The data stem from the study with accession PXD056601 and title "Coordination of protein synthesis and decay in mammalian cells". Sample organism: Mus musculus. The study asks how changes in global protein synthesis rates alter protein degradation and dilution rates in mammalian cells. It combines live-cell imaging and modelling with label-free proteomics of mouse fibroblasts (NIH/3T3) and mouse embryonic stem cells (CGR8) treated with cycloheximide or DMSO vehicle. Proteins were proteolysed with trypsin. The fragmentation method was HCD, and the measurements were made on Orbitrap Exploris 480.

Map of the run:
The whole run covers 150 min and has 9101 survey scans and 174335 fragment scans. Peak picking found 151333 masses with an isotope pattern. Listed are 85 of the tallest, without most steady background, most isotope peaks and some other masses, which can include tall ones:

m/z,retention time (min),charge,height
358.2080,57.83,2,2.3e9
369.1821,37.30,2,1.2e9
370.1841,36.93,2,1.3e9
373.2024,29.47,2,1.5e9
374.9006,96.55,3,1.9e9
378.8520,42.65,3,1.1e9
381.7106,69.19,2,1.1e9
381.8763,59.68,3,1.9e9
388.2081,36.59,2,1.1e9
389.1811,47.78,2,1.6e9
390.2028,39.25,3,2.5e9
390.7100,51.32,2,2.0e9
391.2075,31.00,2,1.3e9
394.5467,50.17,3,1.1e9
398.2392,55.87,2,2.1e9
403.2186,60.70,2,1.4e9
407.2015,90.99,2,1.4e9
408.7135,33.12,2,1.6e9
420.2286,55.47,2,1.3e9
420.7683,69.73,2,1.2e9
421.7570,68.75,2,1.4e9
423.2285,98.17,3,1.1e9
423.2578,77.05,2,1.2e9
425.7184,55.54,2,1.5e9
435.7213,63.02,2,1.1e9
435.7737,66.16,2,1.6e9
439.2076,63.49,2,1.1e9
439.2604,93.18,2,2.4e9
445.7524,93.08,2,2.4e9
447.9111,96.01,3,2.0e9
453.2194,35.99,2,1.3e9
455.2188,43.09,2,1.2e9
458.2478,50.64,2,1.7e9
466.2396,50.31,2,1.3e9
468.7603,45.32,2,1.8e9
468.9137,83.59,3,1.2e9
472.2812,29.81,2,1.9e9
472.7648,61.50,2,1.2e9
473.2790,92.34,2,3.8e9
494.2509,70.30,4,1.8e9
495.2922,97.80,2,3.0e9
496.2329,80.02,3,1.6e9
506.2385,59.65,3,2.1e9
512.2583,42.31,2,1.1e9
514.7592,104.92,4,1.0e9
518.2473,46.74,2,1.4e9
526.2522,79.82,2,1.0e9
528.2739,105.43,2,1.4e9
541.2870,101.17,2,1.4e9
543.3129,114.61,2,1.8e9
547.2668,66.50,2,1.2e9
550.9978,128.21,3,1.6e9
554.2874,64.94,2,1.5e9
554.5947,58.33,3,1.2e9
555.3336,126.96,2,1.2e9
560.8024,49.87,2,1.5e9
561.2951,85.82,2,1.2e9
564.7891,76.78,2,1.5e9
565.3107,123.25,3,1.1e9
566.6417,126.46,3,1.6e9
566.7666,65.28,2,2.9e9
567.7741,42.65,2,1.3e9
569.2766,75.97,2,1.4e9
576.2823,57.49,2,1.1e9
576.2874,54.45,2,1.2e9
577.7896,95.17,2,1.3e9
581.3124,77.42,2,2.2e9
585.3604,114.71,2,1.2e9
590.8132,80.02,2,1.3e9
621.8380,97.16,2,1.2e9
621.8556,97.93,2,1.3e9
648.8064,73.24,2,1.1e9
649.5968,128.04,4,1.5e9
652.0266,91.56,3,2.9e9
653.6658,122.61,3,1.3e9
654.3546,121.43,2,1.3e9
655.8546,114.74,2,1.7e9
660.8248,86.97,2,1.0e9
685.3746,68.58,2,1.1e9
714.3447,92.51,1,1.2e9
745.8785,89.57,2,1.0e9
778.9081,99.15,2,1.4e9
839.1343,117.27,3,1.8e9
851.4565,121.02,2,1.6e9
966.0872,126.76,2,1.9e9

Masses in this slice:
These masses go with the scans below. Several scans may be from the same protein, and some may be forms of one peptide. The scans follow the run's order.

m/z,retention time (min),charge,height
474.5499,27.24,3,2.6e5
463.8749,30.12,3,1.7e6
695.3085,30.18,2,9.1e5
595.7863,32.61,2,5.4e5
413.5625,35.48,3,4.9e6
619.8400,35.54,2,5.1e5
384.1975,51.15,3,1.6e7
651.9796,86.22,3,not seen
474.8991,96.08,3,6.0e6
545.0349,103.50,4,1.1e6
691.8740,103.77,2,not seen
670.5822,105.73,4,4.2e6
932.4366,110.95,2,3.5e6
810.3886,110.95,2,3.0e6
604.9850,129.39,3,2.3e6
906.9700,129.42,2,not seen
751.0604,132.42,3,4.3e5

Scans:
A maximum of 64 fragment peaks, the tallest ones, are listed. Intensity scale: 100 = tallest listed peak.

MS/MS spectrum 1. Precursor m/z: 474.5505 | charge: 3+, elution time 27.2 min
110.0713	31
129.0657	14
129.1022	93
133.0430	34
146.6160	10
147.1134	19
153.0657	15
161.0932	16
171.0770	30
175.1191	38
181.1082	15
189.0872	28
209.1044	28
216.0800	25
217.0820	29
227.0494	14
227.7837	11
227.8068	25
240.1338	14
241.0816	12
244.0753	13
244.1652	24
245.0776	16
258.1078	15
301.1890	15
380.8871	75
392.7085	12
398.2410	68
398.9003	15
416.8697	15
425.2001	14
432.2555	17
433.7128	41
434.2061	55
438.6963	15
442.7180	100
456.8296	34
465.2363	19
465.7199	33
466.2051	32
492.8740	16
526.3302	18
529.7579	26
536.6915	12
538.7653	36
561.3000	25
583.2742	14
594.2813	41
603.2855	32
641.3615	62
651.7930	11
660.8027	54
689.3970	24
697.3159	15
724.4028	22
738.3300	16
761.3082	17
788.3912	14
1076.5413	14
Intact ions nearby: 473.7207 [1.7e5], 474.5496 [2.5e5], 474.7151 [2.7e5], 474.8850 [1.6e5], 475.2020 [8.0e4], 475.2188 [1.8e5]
Assignments:
175.1191: y1
432.2555: y3
561.3000: y4
689.3970: y5
538.7653: y8^2
603.2855: y9^2
660.8027: y10^2
217.0820: b2
465.2363: y7-H2O^2
529.7579: y8-H2O^2
594.2813: y9-H2O^2
651.7930: y10-H2O^2
189.0872: a2
Candidate peptides: {"TDEEEEKEKER": "firm, 99%"}
Source protein: Inactive tyrosine-protein kinase PEAK1 (Peak1, Q69Z38)

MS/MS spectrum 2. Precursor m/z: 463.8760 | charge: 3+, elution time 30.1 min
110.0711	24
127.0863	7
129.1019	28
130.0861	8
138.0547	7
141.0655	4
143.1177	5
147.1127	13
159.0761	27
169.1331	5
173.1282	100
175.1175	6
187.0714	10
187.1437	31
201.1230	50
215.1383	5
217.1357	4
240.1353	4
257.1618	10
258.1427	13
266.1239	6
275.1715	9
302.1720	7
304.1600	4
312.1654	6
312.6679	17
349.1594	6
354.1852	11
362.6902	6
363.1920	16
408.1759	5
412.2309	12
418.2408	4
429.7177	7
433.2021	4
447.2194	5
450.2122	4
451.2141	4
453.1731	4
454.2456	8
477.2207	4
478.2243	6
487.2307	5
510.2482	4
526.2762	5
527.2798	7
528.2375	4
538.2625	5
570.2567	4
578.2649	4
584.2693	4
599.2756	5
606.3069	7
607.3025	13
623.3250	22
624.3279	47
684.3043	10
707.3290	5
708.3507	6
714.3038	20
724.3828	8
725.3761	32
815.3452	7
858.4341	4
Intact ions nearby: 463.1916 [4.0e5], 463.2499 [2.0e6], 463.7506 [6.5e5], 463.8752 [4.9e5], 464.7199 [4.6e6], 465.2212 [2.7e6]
Assignments:
147.1127: y1
275.1715: y2
447.2194: y4
858.4341: y8
429.7177: y8^2
487.2307: y9^2
187.0714: b2
129.1019: y1-H2O
130.0861: y1-NH3
257.1618: y2-H2O
258.1427: y2-NH3
478.2243: y9-H2O^2
159.0761: a2
Candidate peptides: {"DAETDGPEKGDQK": "good, 90%"}
Source protein: Pumilio homolog 2 (Pum2, Q80U58)

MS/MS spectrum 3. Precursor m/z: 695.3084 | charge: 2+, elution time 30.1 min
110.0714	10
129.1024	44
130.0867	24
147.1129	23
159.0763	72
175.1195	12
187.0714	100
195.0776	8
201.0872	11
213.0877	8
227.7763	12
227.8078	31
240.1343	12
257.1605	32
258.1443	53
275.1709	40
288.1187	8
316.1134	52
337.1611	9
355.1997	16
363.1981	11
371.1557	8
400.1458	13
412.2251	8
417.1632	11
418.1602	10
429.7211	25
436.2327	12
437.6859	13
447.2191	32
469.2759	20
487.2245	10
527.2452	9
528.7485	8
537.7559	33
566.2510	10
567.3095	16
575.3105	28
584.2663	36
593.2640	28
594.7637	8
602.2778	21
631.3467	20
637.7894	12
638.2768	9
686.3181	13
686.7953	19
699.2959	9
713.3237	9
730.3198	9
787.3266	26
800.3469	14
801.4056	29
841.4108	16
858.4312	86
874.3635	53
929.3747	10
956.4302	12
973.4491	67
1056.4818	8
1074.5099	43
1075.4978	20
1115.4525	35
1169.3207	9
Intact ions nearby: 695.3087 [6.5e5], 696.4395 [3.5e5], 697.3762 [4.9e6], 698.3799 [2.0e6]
Same neutral mass as scan 2, at another charge and at about the same time. Shared peaks include scan 2's b2, y1, y2, y4, y8, y8^2 and y9^2.
Assignments:
147.1129: y1
275.1709: y2
447.2191: y4
575.3105: y5
801.4056: y7
858.4312: y8
429.7211: y8^2
973.4491: y9
487.2245: y9^2
1074.5099: y10
537.7559: y10^2
602.2778: y11^2
637.7894: y12^2
187.0714: b2
316.1134: b3
417.1632: b4
1115.4525: b11
129.1024: y1-H2O
130.0867: y1-NH3
257.1605: y2-H2O
258.1443: y2-NH3
841.4108: y8-NH3
956.4302: y9-NH3
1056.4818: y10-H2O
528.7485: y10-H2O^2
593.2640: y11-H2O^2
159.0763: a2
288.1187: a3
686.3181: parent-H2O^2
686.7953: parent-NH3^2
201.0872: AE internal
355.1997: PEK internal
371.1557: TDGP internal
527.2452: PEKGD internal
Candidate peptides: {"DAETDGPEKGDQK": "firm, 99%"}
Source protein: Pumilio homolog 2 (Pum2, Q80U58)

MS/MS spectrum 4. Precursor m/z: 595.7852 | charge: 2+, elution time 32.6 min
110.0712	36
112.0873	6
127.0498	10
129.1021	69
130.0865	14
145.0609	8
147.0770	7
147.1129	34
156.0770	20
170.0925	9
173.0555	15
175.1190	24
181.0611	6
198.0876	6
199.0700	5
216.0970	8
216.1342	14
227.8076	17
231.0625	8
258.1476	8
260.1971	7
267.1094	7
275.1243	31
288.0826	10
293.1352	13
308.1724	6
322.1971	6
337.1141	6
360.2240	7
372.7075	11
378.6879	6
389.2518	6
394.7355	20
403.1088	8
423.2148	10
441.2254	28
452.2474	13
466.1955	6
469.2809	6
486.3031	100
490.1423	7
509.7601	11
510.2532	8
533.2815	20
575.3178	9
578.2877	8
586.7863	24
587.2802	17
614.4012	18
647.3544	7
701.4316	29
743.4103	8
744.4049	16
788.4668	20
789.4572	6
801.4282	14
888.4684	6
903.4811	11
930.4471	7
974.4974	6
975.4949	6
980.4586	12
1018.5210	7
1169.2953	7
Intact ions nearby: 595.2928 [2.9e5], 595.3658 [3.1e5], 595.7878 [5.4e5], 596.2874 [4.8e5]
Assignments:
175.1190: y1
389.2518: y3
486.3031: y4
614.4012: y5
701.4316: y6
788.4668: y7
394.7355: y7^2
903.4811: y8
452.2474: y8^2
1018.5210: y9
509.7601: y9^2
173.0555: b2
288.0826: b3
403.1088: b4
490.1423: b5
469.2809: y4-NH3
145.0609: a2
586.7863: parent-H2O^2
587.2802: parent-NH3^2
112.0873: R-NH3 immonium
Candidate peptides: {"GDDDSSKPITR": "firm, 99%"}
Source protein: GPALPP motifs-containing protein 1 (Gpalpp1, Q69ZC8)

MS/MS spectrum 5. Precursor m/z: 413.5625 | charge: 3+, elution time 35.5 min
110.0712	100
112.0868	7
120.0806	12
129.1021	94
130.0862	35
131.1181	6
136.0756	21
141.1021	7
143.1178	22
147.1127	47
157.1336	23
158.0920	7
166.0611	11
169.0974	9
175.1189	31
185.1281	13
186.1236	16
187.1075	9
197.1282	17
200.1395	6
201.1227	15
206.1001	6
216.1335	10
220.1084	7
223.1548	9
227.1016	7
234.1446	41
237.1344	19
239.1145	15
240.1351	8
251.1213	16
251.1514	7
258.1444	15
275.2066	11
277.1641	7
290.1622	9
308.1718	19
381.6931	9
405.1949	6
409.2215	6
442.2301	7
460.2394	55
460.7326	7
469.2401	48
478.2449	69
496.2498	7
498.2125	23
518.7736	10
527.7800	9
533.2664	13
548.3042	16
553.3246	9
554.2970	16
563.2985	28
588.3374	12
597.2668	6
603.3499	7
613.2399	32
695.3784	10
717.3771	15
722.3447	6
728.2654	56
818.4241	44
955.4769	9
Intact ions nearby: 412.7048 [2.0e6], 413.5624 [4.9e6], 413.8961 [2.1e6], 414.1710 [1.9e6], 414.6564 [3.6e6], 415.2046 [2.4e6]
Assignments:
147.1127: y1
234.1446: y2
460.2394: y4
588.3374: y5
717.3771: y6
818.4241: y7
955.4769: y8
478.2449: y8^2
527.7800: y9^2
563.2985: y10^2
185.1281: b2
129.1021: y1-H2O
130.0862: y1-NH3
216.1335: y2-H2O
442.2301: y4-H2O
469.2401: y8-H2O^2
518.7736: y9-H2O^2
554.2970: y10-H2O^2
157.1336: a2
227.1016: PE internal
237.1344: VH internal
239.1145: HT internal
240.1351: EK-H2O internal
258.1444: EK internal
308.1718: AVH internal
409.2215: AVHT internal
496.2498: HTEK internal
110.0712: H immonium
Candidate peptides: {"IAVHTEKPESK": "firm, 99%"}
Source protein: Inactive tyrosine-protein kinase PEAK1 (Peak1, Q69Z38)

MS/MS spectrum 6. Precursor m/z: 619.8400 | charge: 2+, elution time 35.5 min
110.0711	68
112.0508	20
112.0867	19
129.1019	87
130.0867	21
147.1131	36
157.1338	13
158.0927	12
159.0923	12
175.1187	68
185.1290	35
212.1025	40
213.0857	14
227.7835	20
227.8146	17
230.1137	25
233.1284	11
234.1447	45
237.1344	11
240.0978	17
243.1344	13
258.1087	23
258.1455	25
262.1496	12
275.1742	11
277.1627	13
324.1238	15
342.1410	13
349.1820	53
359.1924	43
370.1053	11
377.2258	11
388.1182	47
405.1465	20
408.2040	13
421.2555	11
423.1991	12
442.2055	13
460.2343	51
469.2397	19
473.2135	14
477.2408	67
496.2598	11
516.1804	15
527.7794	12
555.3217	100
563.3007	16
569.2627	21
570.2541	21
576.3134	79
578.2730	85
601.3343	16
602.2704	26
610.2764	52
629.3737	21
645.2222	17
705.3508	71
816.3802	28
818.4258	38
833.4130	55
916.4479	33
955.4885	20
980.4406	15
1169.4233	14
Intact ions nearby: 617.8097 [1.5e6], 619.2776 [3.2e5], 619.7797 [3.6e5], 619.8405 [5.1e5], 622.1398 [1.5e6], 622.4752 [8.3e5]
Same neutral mass as scan 5, at another charge and at about the same time. Recurring here: scan 5's b2, y1, y2, y7, y8, y9^2 and y10^2.
Assignments:
147.1131: y1
234.1447: y2
359.1924: y6^2
818.4258: y7
955.4885: y8
527.7794: y9^2
563.3007: y10^2
185.1290: b2
421.2555: b4
129.1019: y1-H2O
130.0867: y1-NH3
469.2397: y8-H2O^2
157.1338: a2
110.0711: H immonium
Candidate peptides: {"IAVHTEKPESK": "firm, 99%"}
Source protein: Inactive tyrosine-protein kinase PEAK1 (Peak1, Q69Z38)
Probably mixed in: QEM(ox)QEVQSSR (2+, m/z 619.28): y1 175.1187, b2 258.1087, y2 262.1496, y3 349.1820, b3 405.1465, y4 477.2408, y5 576.3134, y6 705.3508, y7 833.4130, y8 980.4406

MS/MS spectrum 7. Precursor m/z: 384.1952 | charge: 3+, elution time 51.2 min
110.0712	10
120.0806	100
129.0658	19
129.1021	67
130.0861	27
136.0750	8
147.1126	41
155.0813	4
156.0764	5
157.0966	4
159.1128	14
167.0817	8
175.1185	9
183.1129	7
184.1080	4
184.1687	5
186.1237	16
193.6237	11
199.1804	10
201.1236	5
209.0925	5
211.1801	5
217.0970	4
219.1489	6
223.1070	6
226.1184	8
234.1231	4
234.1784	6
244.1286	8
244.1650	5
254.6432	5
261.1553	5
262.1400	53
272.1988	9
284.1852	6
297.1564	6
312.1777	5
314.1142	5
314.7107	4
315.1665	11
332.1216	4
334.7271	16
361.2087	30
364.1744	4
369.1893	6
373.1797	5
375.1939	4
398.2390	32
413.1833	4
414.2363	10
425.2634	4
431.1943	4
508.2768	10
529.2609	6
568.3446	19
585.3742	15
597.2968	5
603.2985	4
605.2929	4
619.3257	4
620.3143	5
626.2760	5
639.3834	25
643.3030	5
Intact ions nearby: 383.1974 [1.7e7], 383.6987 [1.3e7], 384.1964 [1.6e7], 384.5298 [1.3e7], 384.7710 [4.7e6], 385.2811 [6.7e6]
Assignments:
147.1126: y1
262.1400: y2
361.2087: y3
508.2768: y4
254.6432: y4^2
186.1237: b2
315.1665: b3
414.2363: b4
529.2609: b5
643.3030: b6
129.1021: y1-H2O
130.0861: y1-NH3
244.1286: y2-H2O
605.2929: y5-NH3
297.1564: b3-H2O
626.2760: b6-NH3
120.0806: F immonium
Candidate peptides: {"GKEVDNFVDK": "firm, 99%"}
Source protein: Coatomer subunit delta (Arcn1, Q5XJY5)

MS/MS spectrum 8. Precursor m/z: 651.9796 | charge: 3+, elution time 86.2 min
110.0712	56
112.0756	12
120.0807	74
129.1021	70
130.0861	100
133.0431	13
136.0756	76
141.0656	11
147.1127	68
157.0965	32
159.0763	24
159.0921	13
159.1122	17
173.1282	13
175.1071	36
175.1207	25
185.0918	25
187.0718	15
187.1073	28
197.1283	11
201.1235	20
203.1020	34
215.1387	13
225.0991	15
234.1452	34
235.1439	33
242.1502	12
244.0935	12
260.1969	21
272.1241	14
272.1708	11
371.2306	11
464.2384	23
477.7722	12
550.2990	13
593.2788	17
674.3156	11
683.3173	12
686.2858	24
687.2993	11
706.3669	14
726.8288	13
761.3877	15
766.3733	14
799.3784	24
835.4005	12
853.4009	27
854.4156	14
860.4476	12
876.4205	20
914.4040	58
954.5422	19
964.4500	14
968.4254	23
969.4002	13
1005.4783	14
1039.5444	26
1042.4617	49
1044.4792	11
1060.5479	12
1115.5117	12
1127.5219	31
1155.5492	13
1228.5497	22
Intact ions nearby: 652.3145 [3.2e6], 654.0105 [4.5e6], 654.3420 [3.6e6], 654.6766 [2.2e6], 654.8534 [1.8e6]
Assignments:
147.1127: y1
234.1452: y2
464.2384: y4
593.2788: y5
706.3669: y6
835.4005: y7
964.4500: y8
1127.5219: y9
1228.5497: y10
683.3173: y11^2
726.8288: y12^2
876.4205: y15^2
203.1020: b2
129.1021: y1-H2O
130.0861: y1-NH3
674.3156: y11-H2O^2
185.0918: b2-H2O
272.1241: b3-H2O
175.1071: a2
159.1122: SV-CO internal
173.1282: IS-CO internal
187.1073: SV internal
201.1235: IS internal
225.0991: SH internal
110.0712: H immonium
136.0756: Y immonium
Candidate peptides: {"TTSVISHTYEEIETESK": "firm, 99%"}
Source protein: Inactive tyrosine-protein kinase PEAK1 (Peak1, Q69Z38)

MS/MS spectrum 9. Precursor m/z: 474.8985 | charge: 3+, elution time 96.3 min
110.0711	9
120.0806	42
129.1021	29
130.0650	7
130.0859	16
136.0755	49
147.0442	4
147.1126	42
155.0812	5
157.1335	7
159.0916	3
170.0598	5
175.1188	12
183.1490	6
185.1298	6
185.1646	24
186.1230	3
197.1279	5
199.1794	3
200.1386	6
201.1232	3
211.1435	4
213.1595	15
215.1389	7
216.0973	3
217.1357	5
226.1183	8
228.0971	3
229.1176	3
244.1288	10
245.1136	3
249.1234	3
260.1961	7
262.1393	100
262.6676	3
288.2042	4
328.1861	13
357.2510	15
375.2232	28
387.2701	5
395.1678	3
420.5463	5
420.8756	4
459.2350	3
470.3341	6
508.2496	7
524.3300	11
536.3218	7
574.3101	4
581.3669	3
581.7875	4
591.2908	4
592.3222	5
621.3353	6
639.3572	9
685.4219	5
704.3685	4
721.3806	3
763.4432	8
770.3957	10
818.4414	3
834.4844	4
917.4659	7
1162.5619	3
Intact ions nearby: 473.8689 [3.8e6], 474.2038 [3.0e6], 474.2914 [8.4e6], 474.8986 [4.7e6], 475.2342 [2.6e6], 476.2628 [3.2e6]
Assignments:
175.1188: y1
288.2042: y2
387.2701: y3
524.3300: y4
262.6676: y4^2
639.3572: y5
770.3957: y6
917.4659: y7
459.2350: y7^2
1162.5619: y10
581.7875: y10^2
420.5463: y11^3
110.0711: H immonium
120.0806: F immonium
136.0755: Y immonium
Candidate peptides: {"YPGSTFMDHVLR": "firm, 99%"}
Source protein: ATP-citrate synthase (Acly, Q91V92)

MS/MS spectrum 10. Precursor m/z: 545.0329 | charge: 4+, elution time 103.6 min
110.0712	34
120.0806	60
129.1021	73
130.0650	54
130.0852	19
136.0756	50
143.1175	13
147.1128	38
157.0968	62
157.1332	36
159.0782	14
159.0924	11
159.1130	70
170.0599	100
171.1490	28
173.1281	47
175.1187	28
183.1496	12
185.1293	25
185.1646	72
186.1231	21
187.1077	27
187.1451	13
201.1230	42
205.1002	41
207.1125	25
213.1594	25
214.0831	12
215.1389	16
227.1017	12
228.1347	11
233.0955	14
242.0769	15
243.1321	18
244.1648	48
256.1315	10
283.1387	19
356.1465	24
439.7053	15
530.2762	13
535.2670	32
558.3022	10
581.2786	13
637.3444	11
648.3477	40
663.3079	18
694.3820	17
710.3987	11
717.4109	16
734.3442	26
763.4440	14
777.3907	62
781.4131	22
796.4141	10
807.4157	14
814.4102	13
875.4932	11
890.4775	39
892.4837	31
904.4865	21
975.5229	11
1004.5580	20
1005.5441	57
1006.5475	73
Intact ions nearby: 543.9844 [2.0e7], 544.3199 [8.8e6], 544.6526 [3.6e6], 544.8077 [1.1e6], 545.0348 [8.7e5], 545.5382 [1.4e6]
Assignments:
147.1128: y1
244.1648: y2
558.3022: y4
530.2762: y8^2
637.3444: y10^2
233.0955: b2
129.1021: y1-H2O
130.0852: y1-NH3
205.1002: a2
110.0712: H immonium
159.0924: W immonium
Candidate peptides: {"TMSVSVDALTIHNHLWQPK": "good, 90%"}
Source protein: Calmodulin-regulated spectrin-associated protein 1 (Camsap1, A2AHC3)

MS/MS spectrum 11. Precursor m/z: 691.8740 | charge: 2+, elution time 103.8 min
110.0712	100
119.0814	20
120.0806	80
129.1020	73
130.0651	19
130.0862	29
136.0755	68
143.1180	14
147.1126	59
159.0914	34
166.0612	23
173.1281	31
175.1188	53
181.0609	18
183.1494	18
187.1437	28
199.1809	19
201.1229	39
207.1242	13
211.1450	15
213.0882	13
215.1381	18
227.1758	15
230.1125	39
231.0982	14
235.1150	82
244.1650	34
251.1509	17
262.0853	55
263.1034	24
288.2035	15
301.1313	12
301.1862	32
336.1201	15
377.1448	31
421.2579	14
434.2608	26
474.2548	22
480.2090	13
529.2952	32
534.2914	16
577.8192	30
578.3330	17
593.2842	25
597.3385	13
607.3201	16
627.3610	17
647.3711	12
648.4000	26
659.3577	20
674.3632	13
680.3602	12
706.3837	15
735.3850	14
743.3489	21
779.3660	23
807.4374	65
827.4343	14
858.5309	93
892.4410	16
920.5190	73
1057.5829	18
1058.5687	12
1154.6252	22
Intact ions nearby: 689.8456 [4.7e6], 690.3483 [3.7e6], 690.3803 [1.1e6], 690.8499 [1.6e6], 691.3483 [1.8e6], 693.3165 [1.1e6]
Assignments:
175.1188: y1
421.2579: y3
607.3201: y5
706.3837: y6
807.4374: y7
920.5190: y8
1057.5829: y9
529.2952: y9^2
1154.6252: y10
577.8192: y10^2
627.3610: y11^2
659.3577: b6-H2O
201.1229: a2
110.0712: H immonium
120.0806: F immonium
Candidate peptides: {"EVPHLTVADFVR": "firm, 99%"}
Source protein: Inactive tyrosine-protein kinase PEAK1 (Peak1, Q69Z38)

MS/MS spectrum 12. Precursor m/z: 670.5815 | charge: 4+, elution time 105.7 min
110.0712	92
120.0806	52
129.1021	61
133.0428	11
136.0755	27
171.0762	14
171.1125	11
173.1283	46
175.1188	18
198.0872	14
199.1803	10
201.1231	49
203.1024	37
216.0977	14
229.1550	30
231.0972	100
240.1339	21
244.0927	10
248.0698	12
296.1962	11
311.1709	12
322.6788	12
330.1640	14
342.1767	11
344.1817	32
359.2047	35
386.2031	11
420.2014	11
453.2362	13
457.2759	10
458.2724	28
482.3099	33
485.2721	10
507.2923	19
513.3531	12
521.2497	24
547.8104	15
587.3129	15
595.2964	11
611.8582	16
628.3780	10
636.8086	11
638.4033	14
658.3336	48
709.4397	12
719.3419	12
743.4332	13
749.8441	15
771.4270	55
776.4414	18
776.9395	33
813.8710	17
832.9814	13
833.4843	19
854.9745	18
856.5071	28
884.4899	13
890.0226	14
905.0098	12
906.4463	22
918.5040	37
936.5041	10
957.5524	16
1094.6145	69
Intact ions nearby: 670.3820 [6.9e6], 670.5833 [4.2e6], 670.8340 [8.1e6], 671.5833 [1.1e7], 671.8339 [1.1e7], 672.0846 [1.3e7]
Assignments:
175.1188: y1
359.2047: y3
458.2724: y4
587.3129: y5
771.4270: y7
918.5040: y8
636.8086: y11^2
216.0977: b2
342.1767: y3-NH3
749.8441: y13-NH3^2
813.8710: y14-NH3^2
198.0872: b2-H2O
311.1709: b3-H2O
507.2923: b5-H2O
322.6788: b6-H2O^2
906.4463: b8-NH3
453.2362: b8-H2O^2
595.2964: PVHFN internal
110.0712: H immonium
120.0806: F immonium
133.0428: C(cam) immonium
Candidate peptides: {"QSLPVHFNIQQDC(cam)GHFLAEVPSR": "good, 90%"}
Source protein: Inactive tyrosine-protein kinase PEAK1 (Peak1, Q69Z38)
Probably mixed in: LGGSAVISLEGKPL (2+, m/z 670.89): b2 171.1125, y2 229.1550, b5 386.2031, b6 485.2721, y7 743.4332, y8 856.5071

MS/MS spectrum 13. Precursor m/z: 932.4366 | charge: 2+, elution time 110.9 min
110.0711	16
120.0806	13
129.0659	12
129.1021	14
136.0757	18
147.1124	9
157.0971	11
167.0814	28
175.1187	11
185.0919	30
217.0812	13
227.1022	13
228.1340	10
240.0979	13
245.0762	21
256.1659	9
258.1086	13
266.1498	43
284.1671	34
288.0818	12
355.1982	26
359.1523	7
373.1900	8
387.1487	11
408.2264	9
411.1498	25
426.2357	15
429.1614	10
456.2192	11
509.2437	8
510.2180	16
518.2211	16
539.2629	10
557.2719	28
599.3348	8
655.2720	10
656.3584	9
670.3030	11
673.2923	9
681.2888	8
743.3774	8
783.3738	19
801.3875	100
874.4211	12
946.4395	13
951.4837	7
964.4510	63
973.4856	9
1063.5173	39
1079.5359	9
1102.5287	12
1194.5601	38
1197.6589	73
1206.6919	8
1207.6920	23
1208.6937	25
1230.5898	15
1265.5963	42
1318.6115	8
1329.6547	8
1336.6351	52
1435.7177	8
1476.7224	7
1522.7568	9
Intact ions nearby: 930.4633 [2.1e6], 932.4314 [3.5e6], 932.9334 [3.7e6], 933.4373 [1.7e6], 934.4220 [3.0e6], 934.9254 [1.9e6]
Assignments:
147.1124: y1
456.2192: y4
557.2719: y5
801.3875: y7
964.4510: y8
1063.5173: y9
1194.5601: y10
1265.5963: y11
1336.6351: y12
245.0762: b2
429.1614: b4
670.3030: b7
129.1021: y1-H2O
783.3738: y7-H2O
946.4395: y8-H2O
1318.6115: y12-H2O
411.1498: b4-H2O
510.2180: b5-H2O
217.0812: a2
157.0971: PS-CO internal
167.0814: PS-H2O internal
185.0919: PS internal
227.1022: EP internal
355.1982: PSVA internal
373.1900: VAAM internal
426.2357: PSVAA internal
518.2211: PFTGD internal
110.0711: H immonium
120.0806: F immonium
136.0757: Y immonium
Candidate peptides: {"DEPSVAAMVYPFTGDHK": "firm, 99%"}
Source protein: ATP-citrate synthase (Acly, Q91V92)
Probably mixed in: DDGVFVQEVMQNSPAAR (2+, m/z 931.94): y1 175.1187, b3 288.0818, b4 387.1487, y7 743.3774, y8 874.4211, y9 973.4856, y10 1102.5287, y11 1230.5898, y12 1329.6547, y13 1476.7224

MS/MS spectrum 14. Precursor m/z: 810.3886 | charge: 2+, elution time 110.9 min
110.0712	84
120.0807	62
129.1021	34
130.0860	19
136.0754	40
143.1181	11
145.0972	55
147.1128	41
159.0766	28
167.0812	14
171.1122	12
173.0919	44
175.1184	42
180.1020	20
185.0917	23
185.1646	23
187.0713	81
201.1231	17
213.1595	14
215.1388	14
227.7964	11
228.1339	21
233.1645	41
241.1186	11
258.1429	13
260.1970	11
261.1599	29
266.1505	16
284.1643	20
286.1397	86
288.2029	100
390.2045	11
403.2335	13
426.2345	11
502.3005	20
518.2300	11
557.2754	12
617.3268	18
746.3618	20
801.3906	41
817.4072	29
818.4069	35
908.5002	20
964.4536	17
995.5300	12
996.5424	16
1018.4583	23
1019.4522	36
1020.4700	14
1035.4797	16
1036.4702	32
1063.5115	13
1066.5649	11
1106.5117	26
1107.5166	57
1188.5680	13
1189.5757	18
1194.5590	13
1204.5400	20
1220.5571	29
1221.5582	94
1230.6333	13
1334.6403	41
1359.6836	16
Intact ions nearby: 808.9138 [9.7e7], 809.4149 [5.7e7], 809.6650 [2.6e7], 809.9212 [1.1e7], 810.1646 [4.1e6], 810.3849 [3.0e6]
Against scan 13, the neutral mass is about 244.10 Da lighter. Shared peaks include scan 13's y1, y7, y8 and y10.
Assignments:
147.1128: y1
801.3906: y7
964.4536: y8
1194.5590: y10
185.0917: b2
284.1643: b3
426.2345: b5
557.2754: b6
129.1021: y1-H2O
130.0860: y1-NH3
167.0812: b2-H2O
266.1505: b3-H2O
258.1429: SVA internal
110.0712: H immonium
120.0807: F immonium
136.0754: Y immonium
Candidate peptides: {"PSVAAMVYPFTGDHK": "good, 90%"}
Source protein: ATP-citrate synthase (Acly, Q91V92)

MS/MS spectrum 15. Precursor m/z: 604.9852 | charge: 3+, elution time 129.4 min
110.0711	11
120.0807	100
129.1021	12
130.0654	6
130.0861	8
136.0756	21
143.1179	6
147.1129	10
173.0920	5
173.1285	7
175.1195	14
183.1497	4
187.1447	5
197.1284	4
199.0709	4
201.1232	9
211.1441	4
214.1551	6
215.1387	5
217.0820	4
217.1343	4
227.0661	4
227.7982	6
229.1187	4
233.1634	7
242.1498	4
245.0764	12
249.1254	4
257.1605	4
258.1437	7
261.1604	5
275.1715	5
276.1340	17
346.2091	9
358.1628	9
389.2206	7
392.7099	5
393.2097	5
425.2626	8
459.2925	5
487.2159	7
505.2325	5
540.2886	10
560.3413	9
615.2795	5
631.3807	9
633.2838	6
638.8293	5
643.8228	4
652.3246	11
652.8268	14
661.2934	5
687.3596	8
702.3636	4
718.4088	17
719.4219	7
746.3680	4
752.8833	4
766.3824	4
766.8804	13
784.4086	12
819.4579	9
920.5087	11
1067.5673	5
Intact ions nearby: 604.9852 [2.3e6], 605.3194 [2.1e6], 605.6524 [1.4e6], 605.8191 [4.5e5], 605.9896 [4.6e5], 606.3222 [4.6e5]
Assignments:
147.1129: y1
275.1715: y2
346.2091: y3
459.2925: y4
560.3413: y5
631.3807: y6
718.4088: y7
819.4579: y8
920.5087: y9
1067.5673: y10
245.0764: b2
358.1628: b3
505.2325: b4
633.2838: b5
746.3680: b6
129.1021: y1-H2O
130.0861: y1-NH3
257.1605: y2-H2O
258.1437: y2-NH3
227.0661: b2-H2O
487.2159: b4-H2O
615.2795: b5-H2O
217.0820: a2
173.0920: AT internal
187.1447: TL-CO internal
197.1284: TL-H2O internal
201.1232: DL-CO internal
214.1551: QI-CO internal
215.1387: TL internal
229.1187: DL internal
233.1634: LF-CO internal
242.1498: QI internal
249.1254: FT internal
261.1604: LF internal
276.1340: FQ internal
389.2206: LFQ internal
120.0807: F immonium
Candidate peptides: {"EDLFQIFTTSATLAQK": "firm, 99%"}
Source protein: Inactive tyrosine-protein kinase PEAK1 (Peak1, Q69Z38)

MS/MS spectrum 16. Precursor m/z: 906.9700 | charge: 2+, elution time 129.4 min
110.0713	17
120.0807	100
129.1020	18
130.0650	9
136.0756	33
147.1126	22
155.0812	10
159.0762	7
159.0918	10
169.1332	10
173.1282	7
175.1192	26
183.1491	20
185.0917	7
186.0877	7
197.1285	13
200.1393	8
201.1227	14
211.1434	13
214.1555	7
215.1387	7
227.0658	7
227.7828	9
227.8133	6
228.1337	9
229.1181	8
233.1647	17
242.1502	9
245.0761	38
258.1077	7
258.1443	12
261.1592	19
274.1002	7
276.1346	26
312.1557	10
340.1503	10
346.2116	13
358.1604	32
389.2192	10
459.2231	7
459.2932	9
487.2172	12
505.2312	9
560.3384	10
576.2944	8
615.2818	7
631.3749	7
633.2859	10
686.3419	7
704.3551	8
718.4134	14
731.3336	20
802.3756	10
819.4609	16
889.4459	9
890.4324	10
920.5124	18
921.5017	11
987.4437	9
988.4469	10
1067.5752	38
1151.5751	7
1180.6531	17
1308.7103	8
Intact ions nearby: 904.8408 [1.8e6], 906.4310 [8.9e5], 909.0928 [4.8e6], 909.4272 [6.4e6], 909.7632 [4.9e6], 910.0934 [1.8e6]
The same neutral mass as scan 15, in a different charge state and at about the same time. Shared peaks include scan 15's y3, y4, y5, y6, y7, y8, y9 and y10.
Assignments:
147.1126: y1
346.2116: y3
459.2932: y4
560.3384: y5
631.3749: y6
718.4134: y7
819.4609: y8
920.5124: y9
1067.5752: y10
1180.6531: y11
1308.7103: y12
245.0761: b2
358.1604: b3
505.2312: b4
633.2859: b5
129.1020: y1-H2O
258.1443: y2-NH3
227.0658: b2-H2O
340.1503: b3-H2O
487.2172: b4-H2O
615.2818: b5-H2O
159.0762: SA internal
197.1285: TL-H2O internal
201.1227: DL-CO internal
214.1555: QI-CO internal
215.1387: TL internal
229.1181: DL internal
233.1647: LF-CO internal
242.1502: QI internal
261.1592: LF internal
276.1346: FQ internal
389.2192: LFQ internal
120.0807: F immonium
Candidate peptides: {"EDLFQIFTTSATLAQK": "firm, 99%"}
Source protein: Inactive tyrosine-protein kinase PEAK1 (Peak1, Q69Z38)

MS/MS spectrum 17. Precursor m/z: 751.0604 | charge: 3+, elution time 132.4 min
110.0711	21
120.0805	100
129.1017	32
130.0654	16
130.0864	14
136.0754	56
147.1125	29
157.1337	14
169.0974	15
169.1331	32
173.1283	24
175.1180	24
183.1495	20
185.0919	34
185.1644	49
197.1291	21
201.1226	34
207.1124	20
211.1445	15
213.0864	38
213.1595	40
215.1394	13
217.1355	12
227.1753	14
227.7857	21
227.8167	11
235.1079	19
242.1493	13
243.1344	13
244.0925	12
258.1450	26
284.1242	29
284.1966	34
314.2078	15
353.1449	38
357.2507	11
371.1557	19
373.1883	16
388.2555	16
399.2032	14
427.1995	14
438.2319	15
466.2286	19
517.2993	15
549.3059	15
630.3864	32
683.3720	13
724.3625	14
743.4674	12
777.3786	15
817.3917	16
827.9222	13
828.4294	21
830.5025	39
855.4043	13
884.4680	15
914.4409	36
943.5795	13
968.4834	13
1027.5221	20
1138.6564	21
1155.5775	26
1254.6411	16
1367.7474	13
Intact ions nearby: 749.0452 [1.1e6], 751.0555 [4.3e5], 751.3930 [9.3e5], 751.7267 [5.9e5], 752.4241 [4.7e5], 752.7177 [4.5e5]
Assignments:
147.1125: y1
777.3786: y6
914.4409: y7
1027.5221: y8
1155.5775: y9
1254.6411: y10
1367.7474: y11
827.9222: y14^2
884.4680: y15^2
213.0864: b2
284.1242: b3
371.1557: b4
129.1017: y1-H2O
130.0864: y1-NH3
258.1450: y2-H2O
353.1449: b4-H2O
466.2286: b5-H2O
185.0919: a2
314.2078: SLL internal
373.1883: MQL internal
110.0711: H immonium
828.4294: y14^2 iso1
Candidate peptides: {"DPASLLASELVQLHMQLEEK": "firm, 99%"}
Source protein: Calmodulin-regulated spectrin-associated protein 1 (Camsap1, A2AHC3)

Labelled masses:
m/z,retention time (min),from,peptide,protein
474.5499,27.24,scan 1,TDEEEEKEKER,Peak1
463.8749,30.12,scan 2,DAETDGPEKGDQK,Pum2
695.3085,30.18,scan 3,DAETDGPEKGDQK,Pum2
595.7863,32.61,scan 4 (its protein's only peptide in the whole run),GDDDSSKPITR,Gpalpp1 (rests on one peptide)
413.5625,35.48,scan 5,IAVHTEKPESK,Peak1
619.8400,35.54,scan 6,IAVHTEKPESK,Peak1
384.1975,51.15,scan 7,GKEVDNFVDK,Arcn1
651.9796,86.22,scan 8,TTSVISHTYEEIETESK,Peak1
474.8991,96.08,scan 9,YPGSTFMDHVLR,Acly
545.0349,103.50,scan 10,TMSVSVDALTIHNHLWQPK,Camsap1
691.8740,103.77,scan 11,EVPHLTVADFVR,Peak1
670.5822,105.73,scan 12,QSLPVHFNIQQDC(cam)GHFLAEVPSR,Peak1
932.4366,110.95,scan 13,DEPSVAAMVYPFTGDHK,Acly
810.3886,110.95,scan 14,PSVAAMVYPFTGDHK,Acly
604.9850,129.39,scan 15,EDLFQIFTTSATLAQK,Peak1
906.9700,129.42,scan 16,EDLFQIFTTSATLAQK,Peak1
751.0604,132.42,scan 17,DPASLLASELVQLHMQLEEK,Camsap1

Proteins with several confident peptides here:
- Scans 1, 5, 6, 8, 11, 12, 15 and 16: 6 peptides of Inactive tyrosine-protein kinase PEAK1 (Peak1, Q69Z38). These scans cover residues 429-439, 654-670, 936-946, 1368-1390, 1454-1465 and 1661-1676 of its 1735 residues.
- Scans 9, 13 and 14: 3 peptides of ATP-citrate synthase (Acly, Q91V92). These scans cover residues 512-528 and 682-693 of its 1091 residues.
- Scans 10 and 17: 2 peptides of Calmodulin-regulated spectrin-associated protein 1 (Camsap1, A2AHC3). These scans cover residues 865-884 and 1551-1569 of its 1581 residues.